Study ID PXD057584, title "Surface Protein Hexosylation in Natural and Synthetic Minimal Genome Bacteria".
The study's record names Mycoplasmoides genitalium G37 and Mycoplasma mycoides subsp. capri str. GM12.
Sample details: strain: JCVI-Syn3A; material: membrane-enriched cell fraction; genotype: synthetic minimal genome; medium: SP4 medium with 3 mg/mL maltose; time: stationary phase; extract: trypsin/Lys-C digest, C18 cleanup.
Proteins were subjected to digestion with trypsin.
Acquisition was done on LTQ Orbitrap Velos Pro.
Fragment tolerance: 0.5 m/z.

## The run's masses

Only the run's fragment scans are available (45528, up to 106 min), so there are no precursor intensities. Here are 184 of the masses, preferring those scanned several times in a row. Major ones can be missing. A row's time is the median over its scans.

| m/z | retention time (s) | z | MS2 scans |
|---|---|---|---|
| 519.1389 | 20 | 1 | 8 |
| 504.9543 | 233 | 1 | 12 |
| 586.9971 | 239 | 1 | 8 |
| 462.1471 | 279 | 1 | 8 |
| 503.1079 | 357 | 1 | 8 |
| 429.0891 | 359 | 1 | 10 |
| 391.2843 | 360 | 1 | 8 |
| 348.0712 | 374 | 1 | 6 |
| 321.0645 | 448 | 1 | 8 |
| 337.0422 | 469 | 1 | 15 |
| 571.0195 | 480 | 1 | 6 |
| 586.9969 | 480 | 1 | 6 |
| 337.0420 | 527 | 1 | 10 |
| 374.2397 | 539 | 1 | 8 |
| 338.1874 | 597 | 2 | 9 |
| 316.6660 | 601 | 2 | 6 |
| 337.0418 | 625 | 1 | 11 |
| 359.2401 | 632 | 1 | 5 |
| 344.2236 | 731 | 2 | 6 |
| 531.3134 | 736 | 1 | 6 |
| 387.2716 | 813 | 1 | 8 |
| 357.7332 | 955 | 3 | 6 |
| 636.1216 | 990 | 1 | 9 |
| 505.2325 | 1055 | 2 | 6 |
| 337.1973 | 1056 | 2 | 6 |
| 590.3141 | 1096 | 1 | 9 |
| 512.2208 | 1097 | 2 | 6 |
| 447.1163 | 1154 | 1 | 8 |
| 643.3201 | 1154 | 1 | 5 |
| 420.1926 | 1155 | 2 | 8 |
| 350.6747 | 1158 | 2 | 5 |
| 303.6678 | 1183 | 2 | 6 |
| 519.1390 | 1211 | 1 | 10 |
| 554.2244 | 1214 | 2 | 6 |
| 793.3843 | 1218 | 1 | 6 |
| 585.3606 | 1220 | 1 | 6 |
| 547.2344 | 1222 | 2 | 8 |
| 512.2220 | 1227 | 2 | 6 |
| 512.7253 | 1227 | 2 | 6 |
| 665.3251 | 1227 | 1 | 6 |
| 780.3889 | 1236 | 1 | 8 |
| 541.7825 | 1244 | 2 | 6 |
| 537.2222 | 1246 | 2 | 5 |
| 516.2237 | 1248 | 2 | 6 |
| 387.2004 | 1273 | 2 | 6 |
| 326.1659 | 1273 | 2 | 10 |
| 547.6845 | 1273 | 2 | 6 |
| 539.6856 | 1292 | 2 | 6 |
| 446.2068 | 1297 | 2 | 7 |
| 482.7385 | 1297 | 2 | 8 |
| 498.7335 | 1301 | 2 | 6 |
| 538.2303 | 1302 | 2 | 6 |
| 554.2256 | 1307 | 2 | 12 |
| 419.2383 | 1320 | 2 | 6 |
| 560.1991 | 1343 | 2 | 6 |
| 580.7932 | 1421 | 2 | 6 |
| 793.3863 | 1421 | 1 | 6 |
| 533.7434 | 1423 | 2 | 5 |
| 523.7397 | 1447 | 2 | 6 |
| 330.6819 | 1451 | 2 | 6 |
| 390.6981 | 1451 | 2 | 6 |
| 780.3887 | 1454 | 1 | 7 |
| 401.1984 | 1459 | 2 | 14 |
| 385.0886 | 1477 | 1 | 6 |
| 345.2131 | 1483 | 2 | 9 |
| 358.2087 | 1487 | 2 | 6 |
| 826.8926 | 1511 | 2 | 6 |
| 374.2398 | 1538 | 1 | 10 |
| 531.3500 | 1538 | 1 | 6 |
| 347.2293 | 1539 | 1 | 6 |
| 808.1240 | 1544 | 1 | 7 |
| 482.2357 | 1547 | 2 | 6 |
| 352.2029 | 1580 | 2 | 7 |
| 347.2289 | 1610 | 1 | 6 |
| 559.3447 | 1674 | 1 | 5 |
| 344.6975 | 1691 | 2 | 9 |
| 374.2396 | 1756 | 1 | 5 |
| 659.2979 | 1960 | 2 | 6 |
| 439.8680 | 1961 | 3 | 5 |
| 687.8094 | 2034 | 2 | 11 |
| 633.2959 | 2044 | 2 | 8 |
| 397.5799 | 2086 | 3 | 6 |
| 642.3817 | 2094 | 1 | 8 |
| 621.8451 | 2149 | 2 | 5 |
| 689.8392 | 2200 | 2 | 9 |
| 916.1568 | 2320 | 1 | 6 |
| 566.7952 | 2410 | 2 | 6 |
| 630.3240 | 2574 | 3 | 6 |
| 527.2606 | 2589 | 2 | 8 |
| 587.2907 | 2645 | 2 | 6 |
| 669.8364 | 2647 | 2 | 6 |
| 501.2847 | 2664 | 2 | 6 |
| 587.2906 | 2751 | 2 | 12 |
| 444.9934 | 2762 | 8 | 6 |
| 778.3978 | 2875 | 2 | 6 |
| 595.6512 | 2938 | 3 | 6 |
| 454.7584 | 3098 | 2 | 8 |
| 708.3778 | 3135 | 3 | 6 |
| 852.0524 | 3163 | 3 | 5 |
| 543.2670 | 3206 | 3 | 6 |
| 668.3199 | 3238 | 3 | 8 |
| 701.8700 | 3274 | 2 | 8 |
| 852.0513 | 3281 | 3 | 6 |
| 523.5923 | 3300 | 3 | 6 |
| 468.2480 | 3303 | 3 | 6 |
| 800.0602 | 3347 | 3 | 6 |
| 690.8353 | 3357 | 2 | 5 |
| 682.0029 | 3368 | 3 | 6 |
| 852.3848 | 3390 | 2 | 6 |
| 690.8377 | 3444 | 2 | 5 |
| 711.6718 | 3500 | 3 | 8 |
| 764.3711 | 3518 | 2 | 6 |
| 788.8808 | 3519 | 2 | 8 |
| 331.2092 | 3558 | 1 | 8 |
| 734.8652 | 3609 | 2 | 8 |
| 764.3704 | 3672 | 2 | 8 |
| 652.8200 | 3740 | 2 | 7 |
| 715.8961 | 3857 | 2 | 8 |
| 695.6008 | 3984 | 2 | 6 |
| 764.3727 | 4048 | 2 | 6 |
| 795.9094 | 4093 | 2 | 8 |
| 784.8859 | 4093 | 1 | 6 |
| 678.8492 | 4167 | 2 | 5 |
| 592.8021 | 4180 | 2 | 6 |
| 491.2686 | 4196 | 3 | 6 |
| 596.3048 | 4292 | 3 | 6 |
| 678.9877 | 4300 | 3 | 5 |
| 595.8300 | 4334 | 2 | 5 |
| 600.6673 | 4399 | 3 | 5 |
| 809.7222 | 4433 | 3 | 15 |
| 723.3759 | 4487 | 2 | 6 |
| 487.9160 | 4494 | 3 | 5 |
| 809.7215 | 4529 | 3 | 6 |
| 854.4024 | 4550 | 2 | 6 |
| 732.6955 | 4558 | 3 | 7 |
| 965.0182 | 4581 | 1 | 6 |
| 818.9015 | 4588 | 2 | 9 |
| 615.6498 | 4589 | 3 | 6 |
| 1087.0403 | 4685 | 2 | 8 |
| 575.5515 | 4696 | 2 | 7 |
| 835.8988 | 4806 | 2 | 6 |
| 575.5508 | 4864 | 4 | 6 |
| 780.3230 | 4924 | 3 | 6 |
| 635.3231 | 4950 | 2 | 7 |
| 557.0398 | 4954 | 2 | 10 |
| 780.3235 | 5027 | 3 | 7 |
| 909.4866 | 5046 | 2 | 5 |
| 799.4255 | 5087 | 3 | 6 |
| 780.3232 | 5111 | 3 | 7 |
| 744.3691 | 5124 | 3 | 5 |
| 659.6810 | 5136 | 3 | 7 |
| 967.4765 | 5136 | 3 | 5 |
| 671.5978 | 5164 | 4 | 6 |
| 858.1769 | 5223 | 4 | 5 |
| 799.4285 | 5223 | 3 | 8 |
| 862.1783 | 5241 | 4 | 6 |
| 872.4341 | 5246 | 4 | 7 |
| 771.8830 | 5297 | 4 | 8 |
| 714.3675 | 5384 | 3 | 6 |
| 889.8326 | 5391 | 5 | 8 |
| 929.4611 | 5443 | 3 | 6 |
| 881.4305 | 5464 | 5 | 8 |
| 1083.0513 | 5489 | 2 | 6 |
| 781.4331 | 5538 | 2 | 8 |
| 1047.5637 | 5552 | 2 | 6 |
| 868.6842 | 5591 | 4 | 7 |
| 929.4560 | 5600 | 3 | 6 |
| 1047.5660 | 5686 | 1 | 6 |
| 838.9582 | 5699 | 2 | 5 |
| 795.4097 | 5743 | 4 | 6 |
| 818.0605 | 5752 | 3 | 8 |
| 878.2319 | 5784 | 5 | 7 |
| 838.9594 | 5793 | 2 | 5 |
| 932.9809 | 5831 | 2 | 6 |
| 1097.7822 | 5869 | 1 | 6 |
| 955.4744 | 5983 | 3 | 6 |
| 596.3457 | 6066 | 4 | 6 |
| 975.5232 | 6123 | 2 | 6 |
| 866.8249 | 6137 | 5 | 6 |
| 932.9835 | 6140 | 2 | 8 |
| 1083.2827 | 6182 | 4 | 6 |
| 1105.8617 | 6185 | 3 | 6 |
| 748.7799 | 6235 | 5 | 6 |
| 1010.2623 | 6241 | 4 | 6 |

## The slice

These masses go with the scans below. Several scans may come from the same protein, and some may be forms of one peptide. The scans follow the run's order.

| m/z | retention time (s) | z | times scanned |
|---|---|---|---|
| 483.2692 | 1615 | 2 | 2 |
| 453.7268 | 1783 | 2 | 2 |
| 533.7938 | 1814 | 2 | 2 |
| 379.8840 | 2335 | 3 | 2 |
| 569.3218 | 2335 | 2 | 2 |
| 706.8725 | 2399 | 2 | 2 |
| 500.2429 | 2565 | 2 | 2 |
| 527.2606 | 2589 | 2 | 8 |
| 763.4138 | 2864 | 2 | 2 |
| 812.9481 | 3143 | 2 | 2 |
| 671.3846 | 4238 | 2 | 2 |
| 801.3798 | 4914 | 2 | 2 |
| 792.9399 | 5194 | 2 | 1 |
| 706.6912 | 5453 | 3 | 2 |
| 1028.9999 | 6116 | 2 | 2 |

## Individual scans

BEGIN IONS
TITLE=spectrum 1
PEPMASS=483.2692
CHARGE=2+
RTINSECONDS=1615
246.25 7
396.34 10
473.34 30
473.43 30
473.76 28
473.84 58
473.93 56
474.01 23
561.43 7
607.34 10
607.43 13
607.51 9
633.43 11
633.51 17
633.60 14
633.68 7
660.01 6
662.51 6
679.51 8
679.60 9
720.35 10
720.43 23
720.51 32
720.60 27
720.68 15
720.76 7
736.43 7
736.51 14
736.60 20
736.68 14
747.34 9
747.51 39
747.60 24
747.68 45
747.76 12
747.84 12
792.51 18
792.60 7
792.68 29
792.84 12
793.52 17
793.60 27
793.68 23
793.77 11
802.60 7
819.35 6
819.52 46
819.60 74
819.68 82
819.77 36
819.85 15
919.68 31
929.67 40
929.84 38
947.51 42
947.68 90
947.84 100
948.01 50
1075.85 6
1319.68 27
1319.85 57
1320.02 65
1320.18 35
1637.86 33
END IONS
Candidate peptides:
  AFNHHIVK - 55%
Source protein: Pyruvate kinase (pyk, A0AAE2JT26, Mycoplasma mycoides), if the peptide is right
Explained peaks: y2 = 246.25; y5 = 633.51; y6 = 747.68; b5 = 607.43; b6 = 720.51; b7 = 819.68; b7-NH3 = 802.60; precursor-H2O^2 = 473.84

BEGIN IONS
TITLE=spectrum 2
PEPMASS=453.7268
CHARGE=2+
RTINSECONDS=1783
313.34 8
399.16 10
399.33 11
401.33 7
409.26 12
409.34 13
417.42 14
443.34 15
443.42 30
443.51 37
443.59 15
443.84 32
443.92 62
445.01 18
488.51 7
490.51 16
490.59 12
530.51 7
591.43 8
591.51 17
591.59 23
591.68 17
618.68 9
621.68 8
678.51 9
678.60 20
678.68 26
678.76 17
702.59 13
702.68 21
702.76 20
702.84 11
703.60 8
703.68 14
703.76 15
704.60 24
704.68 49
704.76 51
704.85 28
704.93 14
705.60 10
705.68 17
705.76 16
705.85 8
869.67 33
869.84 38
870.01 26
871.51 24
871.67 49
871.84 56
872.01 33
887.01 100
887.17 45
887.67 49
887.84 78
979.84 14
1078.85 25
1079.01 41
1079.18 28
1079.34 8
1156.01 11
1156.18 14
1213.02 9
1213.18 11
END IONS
Candidate peptides:
  NNGMTTIR - 40%
Source protein: Pyruvate kinase (pyk, A0AAE2JT26, Mycoplasma mycoides), if the peptide is right
Explained peaks: y4 = 490.51; y6 = 678.60; b4-H2O = 399.16; a6 = 591.43

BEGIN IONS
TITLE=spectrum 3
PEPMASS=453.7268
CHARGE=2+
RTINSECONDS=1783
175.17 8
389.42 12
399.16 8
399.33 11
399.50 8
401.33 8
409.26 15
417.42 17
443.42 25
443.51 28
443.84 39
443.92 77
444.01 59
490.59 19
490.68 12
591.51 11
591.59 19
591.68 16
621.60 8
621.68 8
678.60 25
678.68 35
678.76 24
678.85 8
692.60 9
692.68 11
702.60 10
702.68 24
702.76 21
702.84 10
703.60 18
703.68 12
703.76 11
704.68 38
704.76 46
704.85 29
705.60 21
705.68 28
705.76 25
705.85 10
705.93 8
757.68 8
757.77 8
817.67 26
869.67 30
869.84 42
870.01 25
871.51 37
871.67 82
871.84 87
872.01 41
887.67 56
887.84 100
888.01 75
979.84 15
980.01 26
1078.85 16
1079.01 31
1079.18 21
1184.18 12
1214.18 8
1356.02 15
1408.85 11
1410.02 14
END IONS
Candidate peptides:
  NNGMTTIR - 75%
Source protein: Pyruvate kinase (pyk, A0AAE2JT26, Mycoplasma mycoides), if the peptide is right
Explained peaks: y1 = 175.17; y3 = 389.42; y5 = 621.60; y6 = 678.68; b4-H2O = 399.16

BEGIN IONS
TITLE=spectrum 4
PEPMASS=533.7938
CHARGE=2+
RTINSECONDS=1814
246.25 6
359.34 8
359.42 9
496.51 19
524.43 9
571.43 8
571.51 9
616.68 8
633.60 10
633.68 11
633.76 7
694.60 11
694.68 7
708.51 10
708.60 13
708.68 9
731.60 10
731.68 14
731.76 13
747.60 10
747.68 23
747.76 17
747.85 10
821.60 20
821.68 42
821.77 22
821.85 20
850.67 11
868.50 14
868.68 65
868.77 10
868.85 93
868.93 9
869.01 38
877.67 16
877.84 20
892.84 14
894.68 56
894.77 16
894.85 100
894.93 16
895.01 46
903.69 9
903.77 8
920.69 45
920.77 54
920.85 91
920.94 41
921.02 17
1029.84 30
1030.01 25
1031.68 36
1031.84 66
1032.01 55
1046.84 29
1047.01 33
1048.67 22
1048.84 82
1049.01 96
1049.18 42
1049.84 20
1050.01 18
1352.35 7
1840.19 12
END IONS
Candidate peptides:
  TAFNHHIVK - 90%
Source protein: Pyruvate kinase (pyk, A0AAE2JT26, Mycoplasma mycoides)
Explained peaks: y2 = 246.25; y3 = 359.42; y4 = 496.51; y5 = 633.68; y6 = 747.68; y7 = 894.85; b5 = 571.51; b6 = 708.60; b7 = 821.68; b8 = 920.85; y5-NH3 = 616.68; y7-NH3 = 877.84; b8-NH3 = 903.69; a8 = 892.84

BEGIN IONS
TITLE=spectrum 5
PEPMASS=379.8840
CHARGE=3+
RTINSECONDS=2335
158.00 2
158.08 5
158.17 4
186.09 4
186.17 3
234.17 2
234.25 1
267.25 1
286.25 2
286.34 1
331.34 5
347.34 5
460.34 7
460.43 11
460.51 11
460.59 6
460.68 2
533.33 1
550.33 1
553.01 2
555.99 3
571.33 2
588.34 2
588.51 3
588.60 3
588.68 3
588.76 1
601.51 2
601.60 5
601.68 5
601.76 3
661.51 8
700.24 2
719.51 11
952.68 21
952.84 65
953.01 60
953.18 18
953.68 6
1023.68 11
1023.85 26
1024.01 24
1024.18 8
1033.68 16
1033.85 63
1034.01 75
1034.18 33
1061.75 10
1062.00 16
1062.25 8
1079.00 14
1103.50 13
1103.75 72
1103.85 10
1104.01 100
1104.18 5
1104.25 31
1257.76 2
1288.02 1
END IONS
Candidate peptides:
  NANHIQIISK - 70%
Source protein: Pyruvate kinase (pyk, A0AAE2JT26, Mycoplasma mycoides), if the peptide is right
Explained peaks: y3 = 347.34; y4 = 460.43; y5 = 588.51; y8 = 952.84; y9 = 1023.85; b2 = 186.17; b6-NH3 = 661.51; a2 = 158.17

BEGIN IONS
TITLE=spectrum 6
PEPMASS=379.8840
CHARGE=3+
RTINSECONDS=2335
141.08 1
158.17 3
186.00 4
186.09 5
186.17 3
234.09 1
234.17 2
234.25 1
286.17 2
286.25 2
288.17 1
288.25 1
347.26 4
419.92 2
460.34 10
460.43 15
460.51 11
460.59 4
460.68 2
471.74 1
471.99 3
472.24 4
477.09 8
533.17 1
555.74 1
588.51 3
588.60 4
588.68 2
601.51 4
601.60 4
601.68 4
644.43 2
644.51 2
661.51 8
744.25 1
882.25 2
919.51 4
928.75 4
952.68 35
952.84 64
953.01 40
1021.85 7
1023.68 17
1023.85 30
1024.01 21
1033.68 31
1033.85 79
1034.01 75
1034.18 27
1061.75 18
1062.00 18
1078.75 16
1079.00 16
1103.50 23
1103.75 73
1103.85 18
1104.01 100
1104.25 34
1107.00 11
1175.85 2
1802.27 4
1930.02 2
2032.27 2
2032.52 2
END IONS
Candidate peptides:
  NANHIQIISK - 80%
Source protein: Pyruvate kinase (pyk, A0AAE2JT26, Mycoplasma mycoides), if the peptide is right
Explained peaks: y3 = 347.26; y4 = 460.43; y5 = 588.60; y8 = 952.84; y8^2 = 477.09; y9 = 1023.85; b2 = 186.09; b6-NH3 = 661.51; a2 = 158.17

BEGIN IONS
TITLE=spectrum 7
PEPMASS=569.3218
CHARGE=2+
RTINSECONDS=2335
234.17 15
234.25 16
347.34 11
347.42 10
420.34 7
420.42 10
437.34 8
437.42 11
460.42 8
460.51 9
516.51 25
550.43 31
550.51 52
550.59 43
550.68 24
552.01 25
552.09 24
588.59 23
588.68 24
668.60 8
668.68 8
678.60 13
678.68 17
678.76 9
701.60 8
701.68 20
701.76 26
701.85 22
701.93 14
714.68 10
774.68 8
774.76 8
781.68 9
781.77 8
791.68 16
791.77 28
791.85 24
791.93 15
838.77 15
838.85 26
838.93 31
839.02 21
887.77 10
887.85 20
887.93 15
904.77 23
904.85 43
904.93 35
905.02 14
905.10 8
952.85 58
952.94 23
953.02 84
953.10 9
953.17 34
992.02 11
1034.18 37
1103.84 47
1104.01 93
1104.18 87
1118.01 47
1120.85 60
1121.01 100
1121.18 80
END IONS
Candidate peptides:
  NANHIQIISK - 90%
Source protein: Pyruvate kinase (pyk, A0AAE2JT26, Mycoplasma mycoides)
Explained peaks: y3 = 347.42; y4 = 460.51; y5 = 588.68; y6 = 701.76; y7 = 838.93; y8 = 953.02; b4 = 437.42; b5 = 550.51; b6 = 678.68; b7 = 791.77; b8 = 904.85; b4-NH3 = 420.42; b7-NH3 = 774.68; b8-NH3 = 887.85

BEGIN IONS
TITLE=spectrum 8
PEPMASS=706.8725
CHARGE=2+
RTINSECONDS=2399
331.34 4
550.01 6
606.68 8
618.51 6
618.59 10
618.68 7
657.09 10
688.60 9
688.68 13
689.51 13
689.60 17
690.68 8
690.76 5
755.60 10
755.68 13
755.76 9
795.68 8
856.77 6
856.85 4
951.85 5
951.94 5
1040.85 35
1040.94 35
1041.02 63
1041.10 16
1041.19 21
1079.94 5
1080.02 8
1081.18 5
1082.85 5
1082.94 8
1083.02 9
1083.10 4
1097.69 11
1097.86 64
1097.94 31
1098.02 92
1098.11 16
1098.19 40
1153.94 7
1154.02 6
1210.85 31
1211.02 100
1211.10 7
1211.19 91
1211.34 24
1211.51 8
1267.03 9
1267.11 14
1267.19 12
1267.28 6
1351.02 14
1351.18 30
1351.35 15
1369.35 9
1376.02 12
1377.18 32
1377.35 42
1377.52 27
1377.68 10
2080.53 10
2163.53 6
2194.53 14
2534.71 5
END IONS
Candidate peptides:
  TTIGPSTHSAEAIK - 85%
Source protein: Pyruvate kinase (pyk, A0AAE2JT26, Mycoplasma mycoides)
Explained peaks: y3 = 331.34; y6 = 618.59; y7 = 755.68; y8 = 856.77; y10 = 1041.02; y11 = 1098.02; y12 = 1211.02; b8 = 795.68; b11 = 1082.94; b12 = 1153.94; b13 = 1267.11; y11-H2O = 1080.02; y11-H2O M+1 = 1081.18

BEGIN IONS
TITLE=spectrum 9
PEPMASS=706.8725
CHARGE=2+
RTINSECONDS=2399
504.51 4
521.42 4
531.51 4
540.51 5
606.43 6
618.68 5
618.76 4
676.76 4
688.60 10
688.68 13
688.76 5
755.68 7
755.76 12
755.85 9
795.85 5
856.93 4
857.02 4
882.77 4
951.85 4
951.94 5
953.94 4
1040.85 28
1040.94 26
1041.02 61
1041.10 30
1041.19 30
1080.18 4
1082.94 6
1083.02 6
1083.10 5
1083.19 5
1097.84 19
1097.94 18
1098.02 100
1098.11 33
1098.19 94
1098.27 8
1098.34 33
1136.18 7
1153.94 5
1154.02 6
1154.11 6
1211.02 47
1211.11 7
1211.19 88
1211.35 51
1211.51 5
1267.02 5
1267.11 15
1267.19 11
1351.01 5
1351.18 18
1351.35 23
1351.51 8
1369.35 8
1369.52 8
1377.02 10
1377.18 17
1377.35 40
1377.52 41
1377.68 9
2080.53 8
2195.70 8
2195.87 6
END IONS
The same precursor as scan 8 and at about the same time. Shared peaks include scan 8's b12, b13, y6, y7, y8, y10, y11 and y12.
Candidate peptides:
  TTIGPSTHSAEAIK - 85%
Source protein: Pyruvate kinase (pyk, A0AAE2JT26, Mycoplasma mycoides)
Explained peaks: y5 = 531.51; y6 = 618.68; y7 = 755.76; y8 = 856.93; y10 = 1041.02; y11 = 1098.02; y12 = 1211.02; b8 = 795.85; b9 = 882.77; b10 = 953.94; b11 = 1082.94; b12 = 1154.02; b13 = 1267.11

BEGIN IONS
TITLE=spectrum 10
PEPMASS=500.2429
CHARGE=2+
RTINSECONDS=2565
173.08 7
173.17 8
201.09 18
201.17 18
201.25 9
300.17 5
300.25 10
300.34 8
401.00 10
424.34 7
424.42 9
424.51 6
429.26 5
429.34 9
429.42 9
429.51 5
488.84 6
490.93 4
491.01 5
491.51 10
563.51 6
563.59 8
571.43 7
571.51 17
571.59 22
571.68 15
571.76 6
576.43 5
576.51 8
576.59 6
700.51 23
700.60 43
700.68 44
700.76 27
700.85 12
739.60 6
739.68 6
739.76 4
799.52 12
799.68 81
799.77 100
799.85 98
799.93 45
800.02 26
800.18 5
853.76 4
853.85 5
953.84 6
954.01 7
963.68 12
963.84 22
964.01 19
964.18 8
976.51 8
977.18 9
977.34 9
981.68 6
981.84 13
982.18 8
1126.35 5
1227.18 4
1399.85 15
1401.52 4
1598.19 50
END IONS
Candidate peptides:
  AEVEFYNK - 90%
Source protein: Pyruvate kinase (pyk, A0AAE2JT26, Mycoplasma mycoides)
Explained peaks: y3 = 424.42; y4 = 571.59; y5 = 700.68; y6 = 799.77; b2 = 201.09; b3 = 300.25; b4 = 429.42; b5 = 576.51; b6 = 739.68; b7 = 853.85; a2 = 173.17; precursor-H2O^2 = 491.51

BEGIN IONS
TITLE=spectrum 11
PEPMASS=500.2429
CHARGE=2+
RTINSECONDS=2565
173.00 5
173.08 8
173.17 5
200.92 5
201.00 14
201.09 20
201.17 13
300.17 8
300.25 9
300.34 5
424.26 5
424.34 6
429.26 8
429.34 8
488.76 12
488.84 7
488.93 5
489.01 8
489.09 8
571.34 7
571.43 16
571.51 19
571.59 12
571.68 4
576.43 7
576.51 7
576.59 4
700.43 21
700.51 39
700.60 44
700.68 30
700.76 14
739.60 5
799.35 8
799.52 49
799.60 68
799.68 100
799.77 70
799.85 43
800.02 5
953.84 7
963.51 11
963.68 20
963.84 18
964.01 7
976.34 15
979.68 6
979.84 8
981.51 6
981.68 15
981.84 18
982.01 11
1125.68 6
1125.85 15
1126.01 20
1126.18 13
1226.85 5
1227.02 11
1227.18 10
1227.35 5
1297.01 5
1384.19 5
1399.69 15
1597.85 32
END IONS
The same precursor as scan 10 and at about the same time. Shared peaks include that scan's b3, b4, b5, b6, y3, y4, y5 and y6.
Candidate peptides:
  AEVEFYNK - 90%
Source protein: Pyruvate kinase (pyk, A0AAE2JT26, Mycoplasma mycoides)
Explained peaks: y3 = 424.34; y4 = 571.51; y5 = 700.60; y6 = 799.68; b2 = 201.09; b3 = 300.25; b4 = 429.34; b5 = 576.51; b6 = 739.60; a2 = 173.08

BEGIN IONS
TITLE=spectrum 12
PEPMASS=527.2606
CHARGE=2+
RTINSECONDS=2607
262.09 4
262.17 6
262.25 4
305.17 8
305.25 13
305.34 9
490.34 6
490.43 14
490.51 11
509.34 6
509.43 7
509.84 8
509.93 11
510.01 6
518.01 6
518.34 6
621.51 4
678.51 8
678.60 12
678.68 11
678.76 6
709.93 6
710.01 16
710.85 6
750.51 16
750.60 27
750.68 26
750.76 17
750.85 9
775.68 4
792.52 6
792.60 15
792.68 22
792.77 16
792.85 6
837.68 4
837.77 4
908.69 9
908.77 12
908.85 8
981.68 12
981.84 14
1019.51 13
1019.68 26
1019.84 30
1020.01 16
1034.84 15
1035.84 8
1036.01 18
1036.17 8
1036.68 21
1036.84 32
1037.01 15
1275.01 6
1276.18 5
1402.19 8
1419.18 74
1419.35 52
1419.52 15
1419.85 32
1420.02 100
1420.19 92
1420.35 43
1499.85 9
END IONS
Candidate peptides:
  FNNGMTTIR - 65%
Source protein: Pyruvate kinase (pyk, A0AAE2JT26, Mycoplasma mycoides), if the peptide is right
Explained peaks: y4 = 490.43; y5 = 621.51; y6 = 678.60; y7 = 792.68; b2 = 262.17; y7-NH3 = 775.68; precursor-H2O^2 = 518.34

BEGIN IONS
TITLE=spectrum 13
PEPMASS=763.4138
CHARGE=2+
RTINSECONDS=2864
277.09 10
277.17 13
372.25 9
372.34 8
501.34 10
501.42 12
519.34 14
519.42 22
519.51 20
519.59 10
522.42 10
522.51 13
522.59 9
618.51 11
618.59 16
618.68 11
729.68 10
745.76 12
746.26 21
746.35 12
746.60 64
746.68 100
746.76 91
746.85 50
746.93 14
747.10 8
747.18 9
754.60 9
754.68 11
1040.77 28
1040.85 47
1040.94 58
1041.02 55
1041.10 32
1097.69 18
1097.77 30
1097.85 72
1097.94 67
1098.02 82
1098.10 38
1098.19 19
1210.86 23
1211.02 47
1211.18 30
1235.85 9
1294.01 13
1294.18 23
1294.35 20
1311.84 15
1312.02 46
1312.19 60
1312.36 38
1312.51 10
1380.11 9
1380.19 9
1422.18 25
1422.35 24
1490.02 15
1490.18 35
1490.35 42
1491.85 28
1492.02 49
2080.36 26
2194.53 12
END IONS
Against scan 8, the neutral mass is about 113.08 Da heavier. The peaks in common include scan 8's y6, y10, y11 and y12. Moved by the same mass: that scan's b13 to 1380.11 (b14 here).
Candidate peptides:
  ITTIGPSTHSAEAIK - 60%
Source protein: Pyruvate kinase (pyk, A0AAE2JT26, Mycoplasma mycoides), if the peptide is right
Explained peaks: y6 = 618.59; y10 = 1040.94; y11 = 1098.02; y12 = 1211.02; y13 = 1312.19; b14 = 1380.11; y13-H2O = 1294.01; precursor-H2O^2 = 754.68

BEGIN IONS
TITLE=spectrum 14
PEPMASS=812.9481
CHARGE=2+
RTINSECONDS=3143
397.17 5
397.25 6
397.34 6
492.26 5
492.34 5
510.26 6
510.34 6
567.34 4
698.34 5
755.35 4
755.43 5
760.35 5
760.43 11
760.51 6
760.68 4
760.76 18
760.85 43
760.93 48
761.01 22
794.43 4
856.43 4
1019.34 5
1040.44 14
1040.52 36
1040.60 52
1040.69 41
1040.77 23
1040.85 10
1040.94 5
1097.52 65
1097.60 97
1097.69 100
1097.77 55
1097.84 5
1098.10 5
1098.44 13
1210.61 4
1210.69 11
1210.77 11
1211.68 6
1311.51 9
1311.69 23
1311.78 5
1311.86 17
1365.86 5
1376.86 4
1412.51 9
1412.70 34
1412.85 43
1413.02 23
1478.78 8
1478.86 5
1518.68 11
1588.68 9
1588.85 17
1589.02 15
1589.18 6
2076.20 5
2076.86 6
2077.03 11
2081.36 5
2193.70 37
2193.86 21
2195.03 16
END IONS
Relative to scan 8, this peptide measures about 212.15 Da heavier. Shared peaks include scan 8's y7, y8, y10, y11 and y12. Shifted by that mass: scan 8's b12 to 1365.86 (b14 here), b13 to 1478.78 (b15 here).
Candidate peptides:
  VITTIGPSTHSAEAIK - 90%
Source protein: Pyruvate kinase (pyk, A0AAE2JT26, Mycoplasma mycoides)
Explained peaks: y7 = 755.43; y8 = 856.43; y10 = 1040.60; y11 = 1097.69; y12 = 1210.69; y13 = 1311.69; y14 = 1412.85; b14 = 1365.86; b15 = 1478.78; b4-H2O = 397.25; b5-H2O = 510.34; b6-H2O = 567.34

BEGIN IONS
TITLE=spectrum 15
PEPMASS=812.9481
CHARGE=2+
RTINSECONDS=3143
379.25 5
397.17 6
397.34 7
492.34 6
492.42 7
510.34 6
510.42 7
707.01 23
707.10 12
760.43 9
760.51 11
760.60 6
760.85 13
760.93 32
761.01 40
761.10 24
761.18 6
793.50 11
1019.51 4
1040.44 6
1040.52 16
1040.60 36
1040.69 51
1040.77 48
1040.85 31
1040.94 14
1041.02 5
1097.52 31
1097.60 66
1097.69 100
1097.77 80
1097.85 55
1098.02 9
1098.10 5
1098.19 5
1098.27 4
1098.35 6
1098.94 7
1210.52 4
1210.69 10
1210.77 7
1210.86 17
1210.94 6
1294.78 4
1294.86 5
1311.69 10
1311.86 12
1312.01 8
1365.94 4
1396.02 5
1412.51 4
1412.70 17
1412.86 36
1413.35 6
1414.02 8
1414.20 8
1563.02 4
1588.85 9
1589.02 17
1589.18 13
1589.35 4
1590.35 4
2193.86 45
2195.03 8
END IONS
Same precursor as scan 14 and at about the same time. The peaks in common include that scan's b14, y10, y11, y12, y13 and y14.
Candidate peptides:
  VITTIGPSTHSAEAIK - 90%
Source protein: Pyruvate kinase (pyk, A0AAE2JT26, Mycoplasma mycoides)
Explained peaks: y10 = 1040.69; y11 = 1097.69; y12 = 1210.86; y13 = 1311.86; y14 = 1412.86; y14^2 = 707.01; b14 = 1365.94; y14-NH3 = 1396.02; b4-H2O = 397.34; b5-H2O = 510.42

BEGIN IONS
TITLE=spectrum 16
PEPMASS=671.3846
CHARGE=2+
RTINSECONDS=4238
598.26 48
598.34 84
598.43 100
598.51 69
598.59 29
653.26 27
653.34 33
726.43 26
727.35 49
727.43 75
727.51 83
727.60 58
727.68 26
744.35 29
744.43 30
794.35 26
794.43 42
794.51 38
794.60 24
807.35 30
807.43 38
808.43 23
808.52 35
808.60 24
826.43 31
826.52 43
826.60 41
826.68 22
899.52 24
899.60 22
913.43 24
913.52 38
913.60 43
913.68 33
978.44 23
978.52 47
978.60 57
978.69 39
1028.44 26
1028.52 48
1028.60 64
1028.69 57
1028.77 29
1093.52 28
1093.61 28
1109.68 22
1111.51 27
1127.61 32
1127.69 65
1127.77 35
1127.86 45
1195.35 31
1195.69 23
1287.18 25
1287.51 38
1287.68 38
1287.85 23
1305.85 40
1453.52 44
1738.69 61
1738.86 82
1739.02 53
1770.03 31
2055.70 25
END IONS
Candidate peptides:
  LTVDSVEPQIIK - 90%
Source protein: Pyruvate kinase (pyk, A0AAE2JT26, Mycoplasma mycoides)
Explained peaks: y5 = 598.43; y6 = 727.51; y7 = 826.52; y8 = 913.60; y9 = 1028.60; y10 = 1127.69; b7 = 744.43; b11 = 1195.69; y10-H2O = 1109.68; b7-H2O = 726.43

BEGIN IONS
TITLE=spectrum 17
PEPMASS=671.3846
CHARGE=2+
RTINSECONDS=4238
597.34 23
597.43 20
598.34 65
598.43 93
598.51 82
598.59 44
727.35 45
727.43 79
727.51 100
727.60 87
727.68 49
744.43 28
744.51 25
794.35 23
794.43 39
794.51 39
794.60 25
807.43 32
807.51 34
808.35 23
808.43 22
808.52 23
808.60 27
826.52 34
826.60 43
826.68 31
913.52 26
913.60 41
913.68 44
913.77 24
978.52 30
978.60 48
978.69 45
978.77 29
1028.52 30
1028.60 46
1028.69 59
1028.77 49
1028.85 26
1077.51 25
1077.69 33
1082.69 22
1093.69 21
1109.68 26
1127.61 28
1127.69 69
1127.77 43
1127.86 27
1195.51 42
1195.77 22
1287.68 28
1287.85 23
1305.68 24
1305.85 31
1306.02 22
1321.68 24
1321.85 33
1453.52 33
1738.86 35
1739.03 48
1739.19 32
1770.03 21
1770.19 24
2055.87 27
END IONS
Same precursor as scan 16 and at about the same time. The peaks in common include that scan's b7, b11, y5, y6, y7, y8, y9 and y10.
Candidate peptides:
  LTVDSVEPQIIK - 90%
Source protein: Pyruvate kinase (pyk, A0AAE2JT26, Mycoplasma mycoides)
Explained peaks: y5 = 598.43; y6 = 727.51; y7 = 826.60; y8 = 913.68; y9 = 1028.69; y10 = 1127.69; b7 = 744.43; b10 = 1082.69; b11 = 1195.77; y10-H2O = 1109.68; b6-H2O = 597.34

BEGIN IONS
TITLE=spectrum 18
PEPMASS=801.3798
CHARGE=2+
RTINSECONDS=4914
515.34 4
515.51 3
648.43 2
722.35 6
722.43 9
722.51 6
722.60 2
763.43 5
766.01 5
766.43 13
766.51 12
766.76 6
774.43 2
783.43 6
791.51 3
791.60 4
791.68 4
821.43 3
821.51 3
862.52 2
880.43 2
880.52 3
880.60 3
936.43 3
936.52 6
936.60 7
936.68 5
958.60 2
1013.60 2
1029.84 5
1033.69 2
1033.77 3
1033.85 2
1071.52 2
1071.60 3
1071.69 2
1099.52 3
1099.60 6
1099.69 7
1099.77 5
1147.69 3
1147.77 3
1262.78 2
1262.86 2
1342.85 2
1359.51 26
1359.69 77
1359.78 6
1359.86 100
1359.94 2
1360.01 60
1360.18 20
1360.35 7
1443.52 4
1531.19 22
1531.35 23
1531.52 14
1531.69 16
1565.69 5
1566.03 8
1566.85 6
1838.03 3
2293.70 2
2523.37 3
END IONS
Candidate peptides:
  EIPYYDVPYWEK - 90%
Source protein: Pyruvate kinase (pyk, A0AAE2JT26, Mycoplasma mycoides)
Explained peaks: y5 = 722.43; y6 = 821.43; y7 = 936.60; y8 = 1099.69; y9 = 1262.78; y10 = 1359.86; b7 = 880.52; b5-H2O = 648.43; b6-H2O = 763.43; b7-H2O = 862.52

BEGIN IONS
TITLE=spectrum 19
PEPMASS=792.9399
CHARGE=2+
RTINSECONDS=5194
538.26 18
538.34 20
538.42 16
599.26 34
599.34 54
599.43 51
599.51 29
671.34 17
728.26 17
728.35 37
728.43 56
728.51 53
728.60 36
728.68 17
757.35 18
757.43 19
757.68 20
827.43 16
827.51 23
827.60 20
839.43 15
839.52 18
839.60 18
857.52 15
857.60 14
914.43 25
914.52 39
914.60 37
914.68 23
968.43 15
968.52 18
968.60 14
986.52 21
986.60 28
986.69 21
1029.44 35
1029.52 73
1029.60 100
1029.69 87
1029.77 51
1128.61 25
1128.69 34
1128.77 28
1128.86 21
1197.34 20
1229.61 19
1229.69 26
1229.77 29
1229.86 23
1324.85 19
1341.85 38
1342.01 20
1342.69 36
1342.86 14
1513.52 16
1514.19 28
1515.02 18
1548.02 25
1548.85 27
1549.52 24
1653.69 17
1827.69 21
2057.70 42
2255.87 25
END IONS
Candidate peptides:
  LELTVDSVEPQ(deam)IIK - 90%
Source protein: Pyruvate kinase (pyk, A0AAE2JT26, Mycoplasma mycoides)
Explained peaks: y5 = 599.34; y6 = 728.43; y7 = 827.51; y8 = 914.52; y9 = 1029.60; y10 = 1128.69; y11 = 1229.77; b6 = 671.34; b8 = 857.52; b9 = 986.60; y12-H2O = 1324.85; b5-H2O = 538.34; b8-H2O = 839.52; b9-H2O = 968.52

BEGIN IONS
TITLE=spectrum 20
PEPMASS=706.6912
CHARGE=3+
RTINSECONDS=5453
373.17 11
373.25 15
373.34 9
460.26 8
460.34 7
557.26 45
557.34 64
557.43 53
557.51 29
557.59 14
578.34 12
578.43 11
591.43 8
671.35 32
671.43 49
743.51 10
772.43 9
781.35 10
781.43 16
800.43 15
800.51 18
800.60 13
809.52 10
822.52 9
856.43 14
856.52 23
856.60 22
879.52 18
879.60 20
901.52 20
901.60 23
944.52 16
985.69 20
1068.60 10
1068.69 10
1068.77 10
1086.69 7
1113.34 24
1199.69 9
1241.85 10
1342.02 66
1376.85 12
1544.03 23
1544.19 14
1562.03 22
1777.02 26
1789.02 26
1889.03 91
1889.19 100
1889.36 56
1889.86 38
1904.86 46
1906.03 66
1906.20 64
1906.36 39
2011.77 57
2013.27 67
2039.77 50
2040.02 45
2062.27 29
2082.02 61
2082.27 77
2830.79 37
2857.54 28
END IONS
Candidate peptides:
  VIVATQMLETMTENPSPTR - 99%
Source protein: Pyruvate kinase (pyk, A0AAE2JT26, Mycoplasma mycoides)
Explained peaks: y3 = 373.25; y4 = 460.26; y5 = 557.34; y6 = 671.43; y7 = 800.51; y8 = 901.60; y17 = 1906.03; b7 = 743.51; b8 = 856.52; b9 = 985.69; b10 = 1086.69; b14 = 1562.03; b14^2 = 781.43; y16-H2O = 1789.02; y17-H2O^2 = 944.52; b10-H2O = 1068.69; b11-H2O = 1199.69; b14-H2O^2 = 772.43

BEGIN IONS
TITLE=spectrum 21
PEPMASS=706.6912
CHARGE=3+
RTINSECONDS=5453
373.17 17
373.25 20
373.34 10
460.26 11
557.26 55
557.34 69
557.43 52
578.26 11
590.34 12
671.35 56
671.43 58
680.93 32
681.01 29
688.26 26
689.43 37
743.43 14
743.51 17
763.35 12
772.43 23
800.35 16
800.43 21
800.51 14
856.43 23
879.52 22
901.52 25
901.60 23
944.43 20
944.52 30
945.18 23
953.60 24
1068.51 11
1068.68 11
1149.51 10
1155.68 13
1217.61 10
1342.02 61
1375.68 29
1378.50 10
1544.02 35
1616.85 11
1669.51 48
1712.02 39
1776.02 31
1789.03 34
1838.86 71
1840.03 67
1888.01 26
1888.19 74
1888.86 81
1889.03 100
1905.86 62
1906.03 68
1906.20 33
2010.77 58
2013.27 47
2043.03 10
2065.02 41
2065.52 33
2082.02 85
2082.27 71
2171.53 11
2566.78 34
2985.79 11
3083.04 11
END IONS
The same precursor as scan 20 and at about the same time. The peaks in common include scan 20's b8, y3, y4, y5, y6, y7, y8 and y17.
Candidate peptides:
  VIVATQMLETMTENPSPTR - 99%
Source protein: Pyruvate kinase (pyk, A0AAE2JT26, Mycoplasma mycoides)
Explained peaks: y3 = 373.25; y4 = 460.26; y5 = 557.34; y6 = 671.43; y7 = 800.43; y8 = 901.52; y12 = 1375.68; y12^2 = 688.26; y17 = 1906.03; y17^2 = 953.60; b7 = 743.51; b8 = 856.43; b11 = 1217.61; y14-H2O = 1616.85; y17-H2O = 1888.01; y17-H2O^2 = 944.52; b10-H2O = 1068.51; b14-H2O^2 = 772.43

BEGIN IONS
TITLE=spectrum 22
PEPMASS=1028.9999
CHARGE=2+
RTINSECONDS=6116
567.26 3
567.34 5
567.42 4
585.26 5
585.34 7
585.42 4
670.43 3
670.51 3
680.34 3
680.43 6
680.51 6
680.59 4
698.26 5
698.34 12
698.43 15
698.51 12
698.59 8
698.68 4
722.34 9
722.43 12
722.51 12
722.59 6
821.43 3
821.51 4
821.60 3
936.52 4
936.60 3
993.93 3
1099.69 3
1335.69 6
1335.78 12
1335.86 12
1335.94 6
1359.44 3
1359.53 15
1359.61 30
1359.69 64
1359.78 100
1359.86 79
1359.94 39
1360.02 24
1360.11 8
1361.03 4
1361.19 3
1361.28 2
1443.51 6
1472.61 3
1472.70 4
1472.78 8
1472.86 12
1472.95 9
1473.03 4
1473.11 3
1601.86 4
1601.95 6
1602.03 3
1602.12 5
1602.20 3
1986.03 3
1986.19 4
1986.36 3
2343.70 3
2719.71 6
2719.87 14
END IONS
Relative to scan 18, this peptide measures about 455.24 Da heavier. Shared peaks include scan 18's y5, y6, y7, y8 and y10. Shifted by that mass: scan 18's b7 to 1335.86 (b12 here).
Candidate peptides:
  GDLGLEIPYYDVPYWEK - 90%
Source protein: Pyruvate kinase (pyk, A0AAE2JT26, Mycoplasma mycoides)
Explained peaks: y5 = 722.43; y6 = 821.51; y7 = 936.52; y8 = 1099.69; y10 = 1359.78; y11 = 1472.86; y12 = 1601.95; b6 = 585.34; b7 = 698.43; b12 = 1335.86; b6-H2O = 567.34; a7 = 670.43

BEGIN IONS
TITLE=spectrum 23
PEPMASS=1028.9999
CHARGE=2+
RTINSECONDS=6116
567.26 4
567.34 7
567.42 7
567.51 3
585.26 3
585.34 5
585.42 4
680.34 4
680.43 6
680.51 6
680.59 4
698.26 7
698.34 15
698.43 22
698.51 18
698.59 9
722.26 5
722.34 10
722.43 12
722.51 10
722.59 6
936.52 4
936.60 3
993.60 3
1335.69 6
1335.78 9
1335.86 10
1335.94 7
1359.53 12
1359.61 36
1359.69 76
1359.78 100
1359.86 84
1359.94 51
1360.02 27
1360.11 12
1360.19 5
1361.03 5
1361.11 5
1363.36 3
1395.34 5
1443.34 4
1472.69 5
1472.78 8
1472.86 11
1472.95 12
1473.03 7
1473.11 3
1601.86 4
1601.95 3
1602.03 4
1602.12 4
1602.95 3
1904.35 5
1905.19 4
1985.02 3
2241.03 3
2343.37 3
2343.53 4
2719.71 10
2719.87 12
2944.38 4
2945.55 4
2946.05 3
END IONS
The same precursor as scan 22 and at about the same time. The peaks in common include that scan's b6, b7, b12, y5, y7, y10, y11 and y12.
Candidate peptides:
  GDLGLEIPYYDVPYWEK - 90%
Source protein: Pyruvate kinase (pyk, A0AAE2JT26, Mycoplasma mycoides)
Explained peaks: y5 = 722.43; y7 = 936.52; y10 = 1359.78; y11 = 1472.95; y12 = 1602.12; b6 = 585.34; b7 = 698.43; b12 = 1335.86; b6-H2O = 567.34; y12 M+1 = 1602.95

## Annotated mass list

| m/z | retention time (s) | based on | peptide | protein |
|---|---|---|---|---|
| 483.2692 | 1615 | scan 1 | AFNHHIVK (uncertain) | pyk, if the peptide is right |
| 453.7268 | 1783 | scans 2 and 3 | NNGMTTIR (uncertain) | pyk, if the peptide is right |
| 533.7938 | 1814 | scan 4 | TAFNHHIVK | pyk |
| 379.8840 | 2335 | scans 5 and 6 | NANHIQIISK (uncertain) | pyk, if the peptide is right |
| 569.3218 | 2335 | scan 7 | NANHIQIISK | pyk |
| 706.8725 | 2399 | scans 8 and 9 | TTIGPSTHSAEAIK | pyk |
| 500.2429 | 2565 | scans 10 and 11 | AEVEFYNK | pyk |
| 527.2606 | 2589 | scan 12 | FNNGMTTIR (uncertain) | pyk, if the peptide is right |
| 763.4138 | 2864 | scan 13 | ITTIGPSTHSAEAIK (uncertain) | pyk, if the peptide is right |
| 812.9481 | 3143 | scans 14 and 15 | VITTIGPSTHSAEAIK | pyk |
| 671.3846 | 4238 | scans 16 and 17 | LTVDSVEPQIIK | pyk |
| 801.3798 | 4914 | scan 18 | EIPYYDVPYWEK | pyk |
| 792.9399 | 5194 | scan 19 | LELTVDSVEPQ(deam)IIK | pyk |
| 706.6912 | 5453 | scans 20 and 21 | VIVATQMLETMTENPSPTR | pyk |
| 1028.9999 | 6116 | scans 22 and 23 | GDLGLEIPYYDVPYWEK | pyk |

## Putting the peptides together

- Scans 4, 7, 8, 9, 10, 11, 14, 15, 16, 17, 18, 19, 20, 21, 22 and 23: 10 peptides of Pyruvate kinase (pyk, A0AAE2JT26, Mycoplasma mycoides). These scans cover residues 15-30, 141-154, 156-164, 222-231, 256-272, 285-303 and 346-353 of its 478 residues. Scans 1, 2, 3, 5, 6, 12 and 13 may belong here too.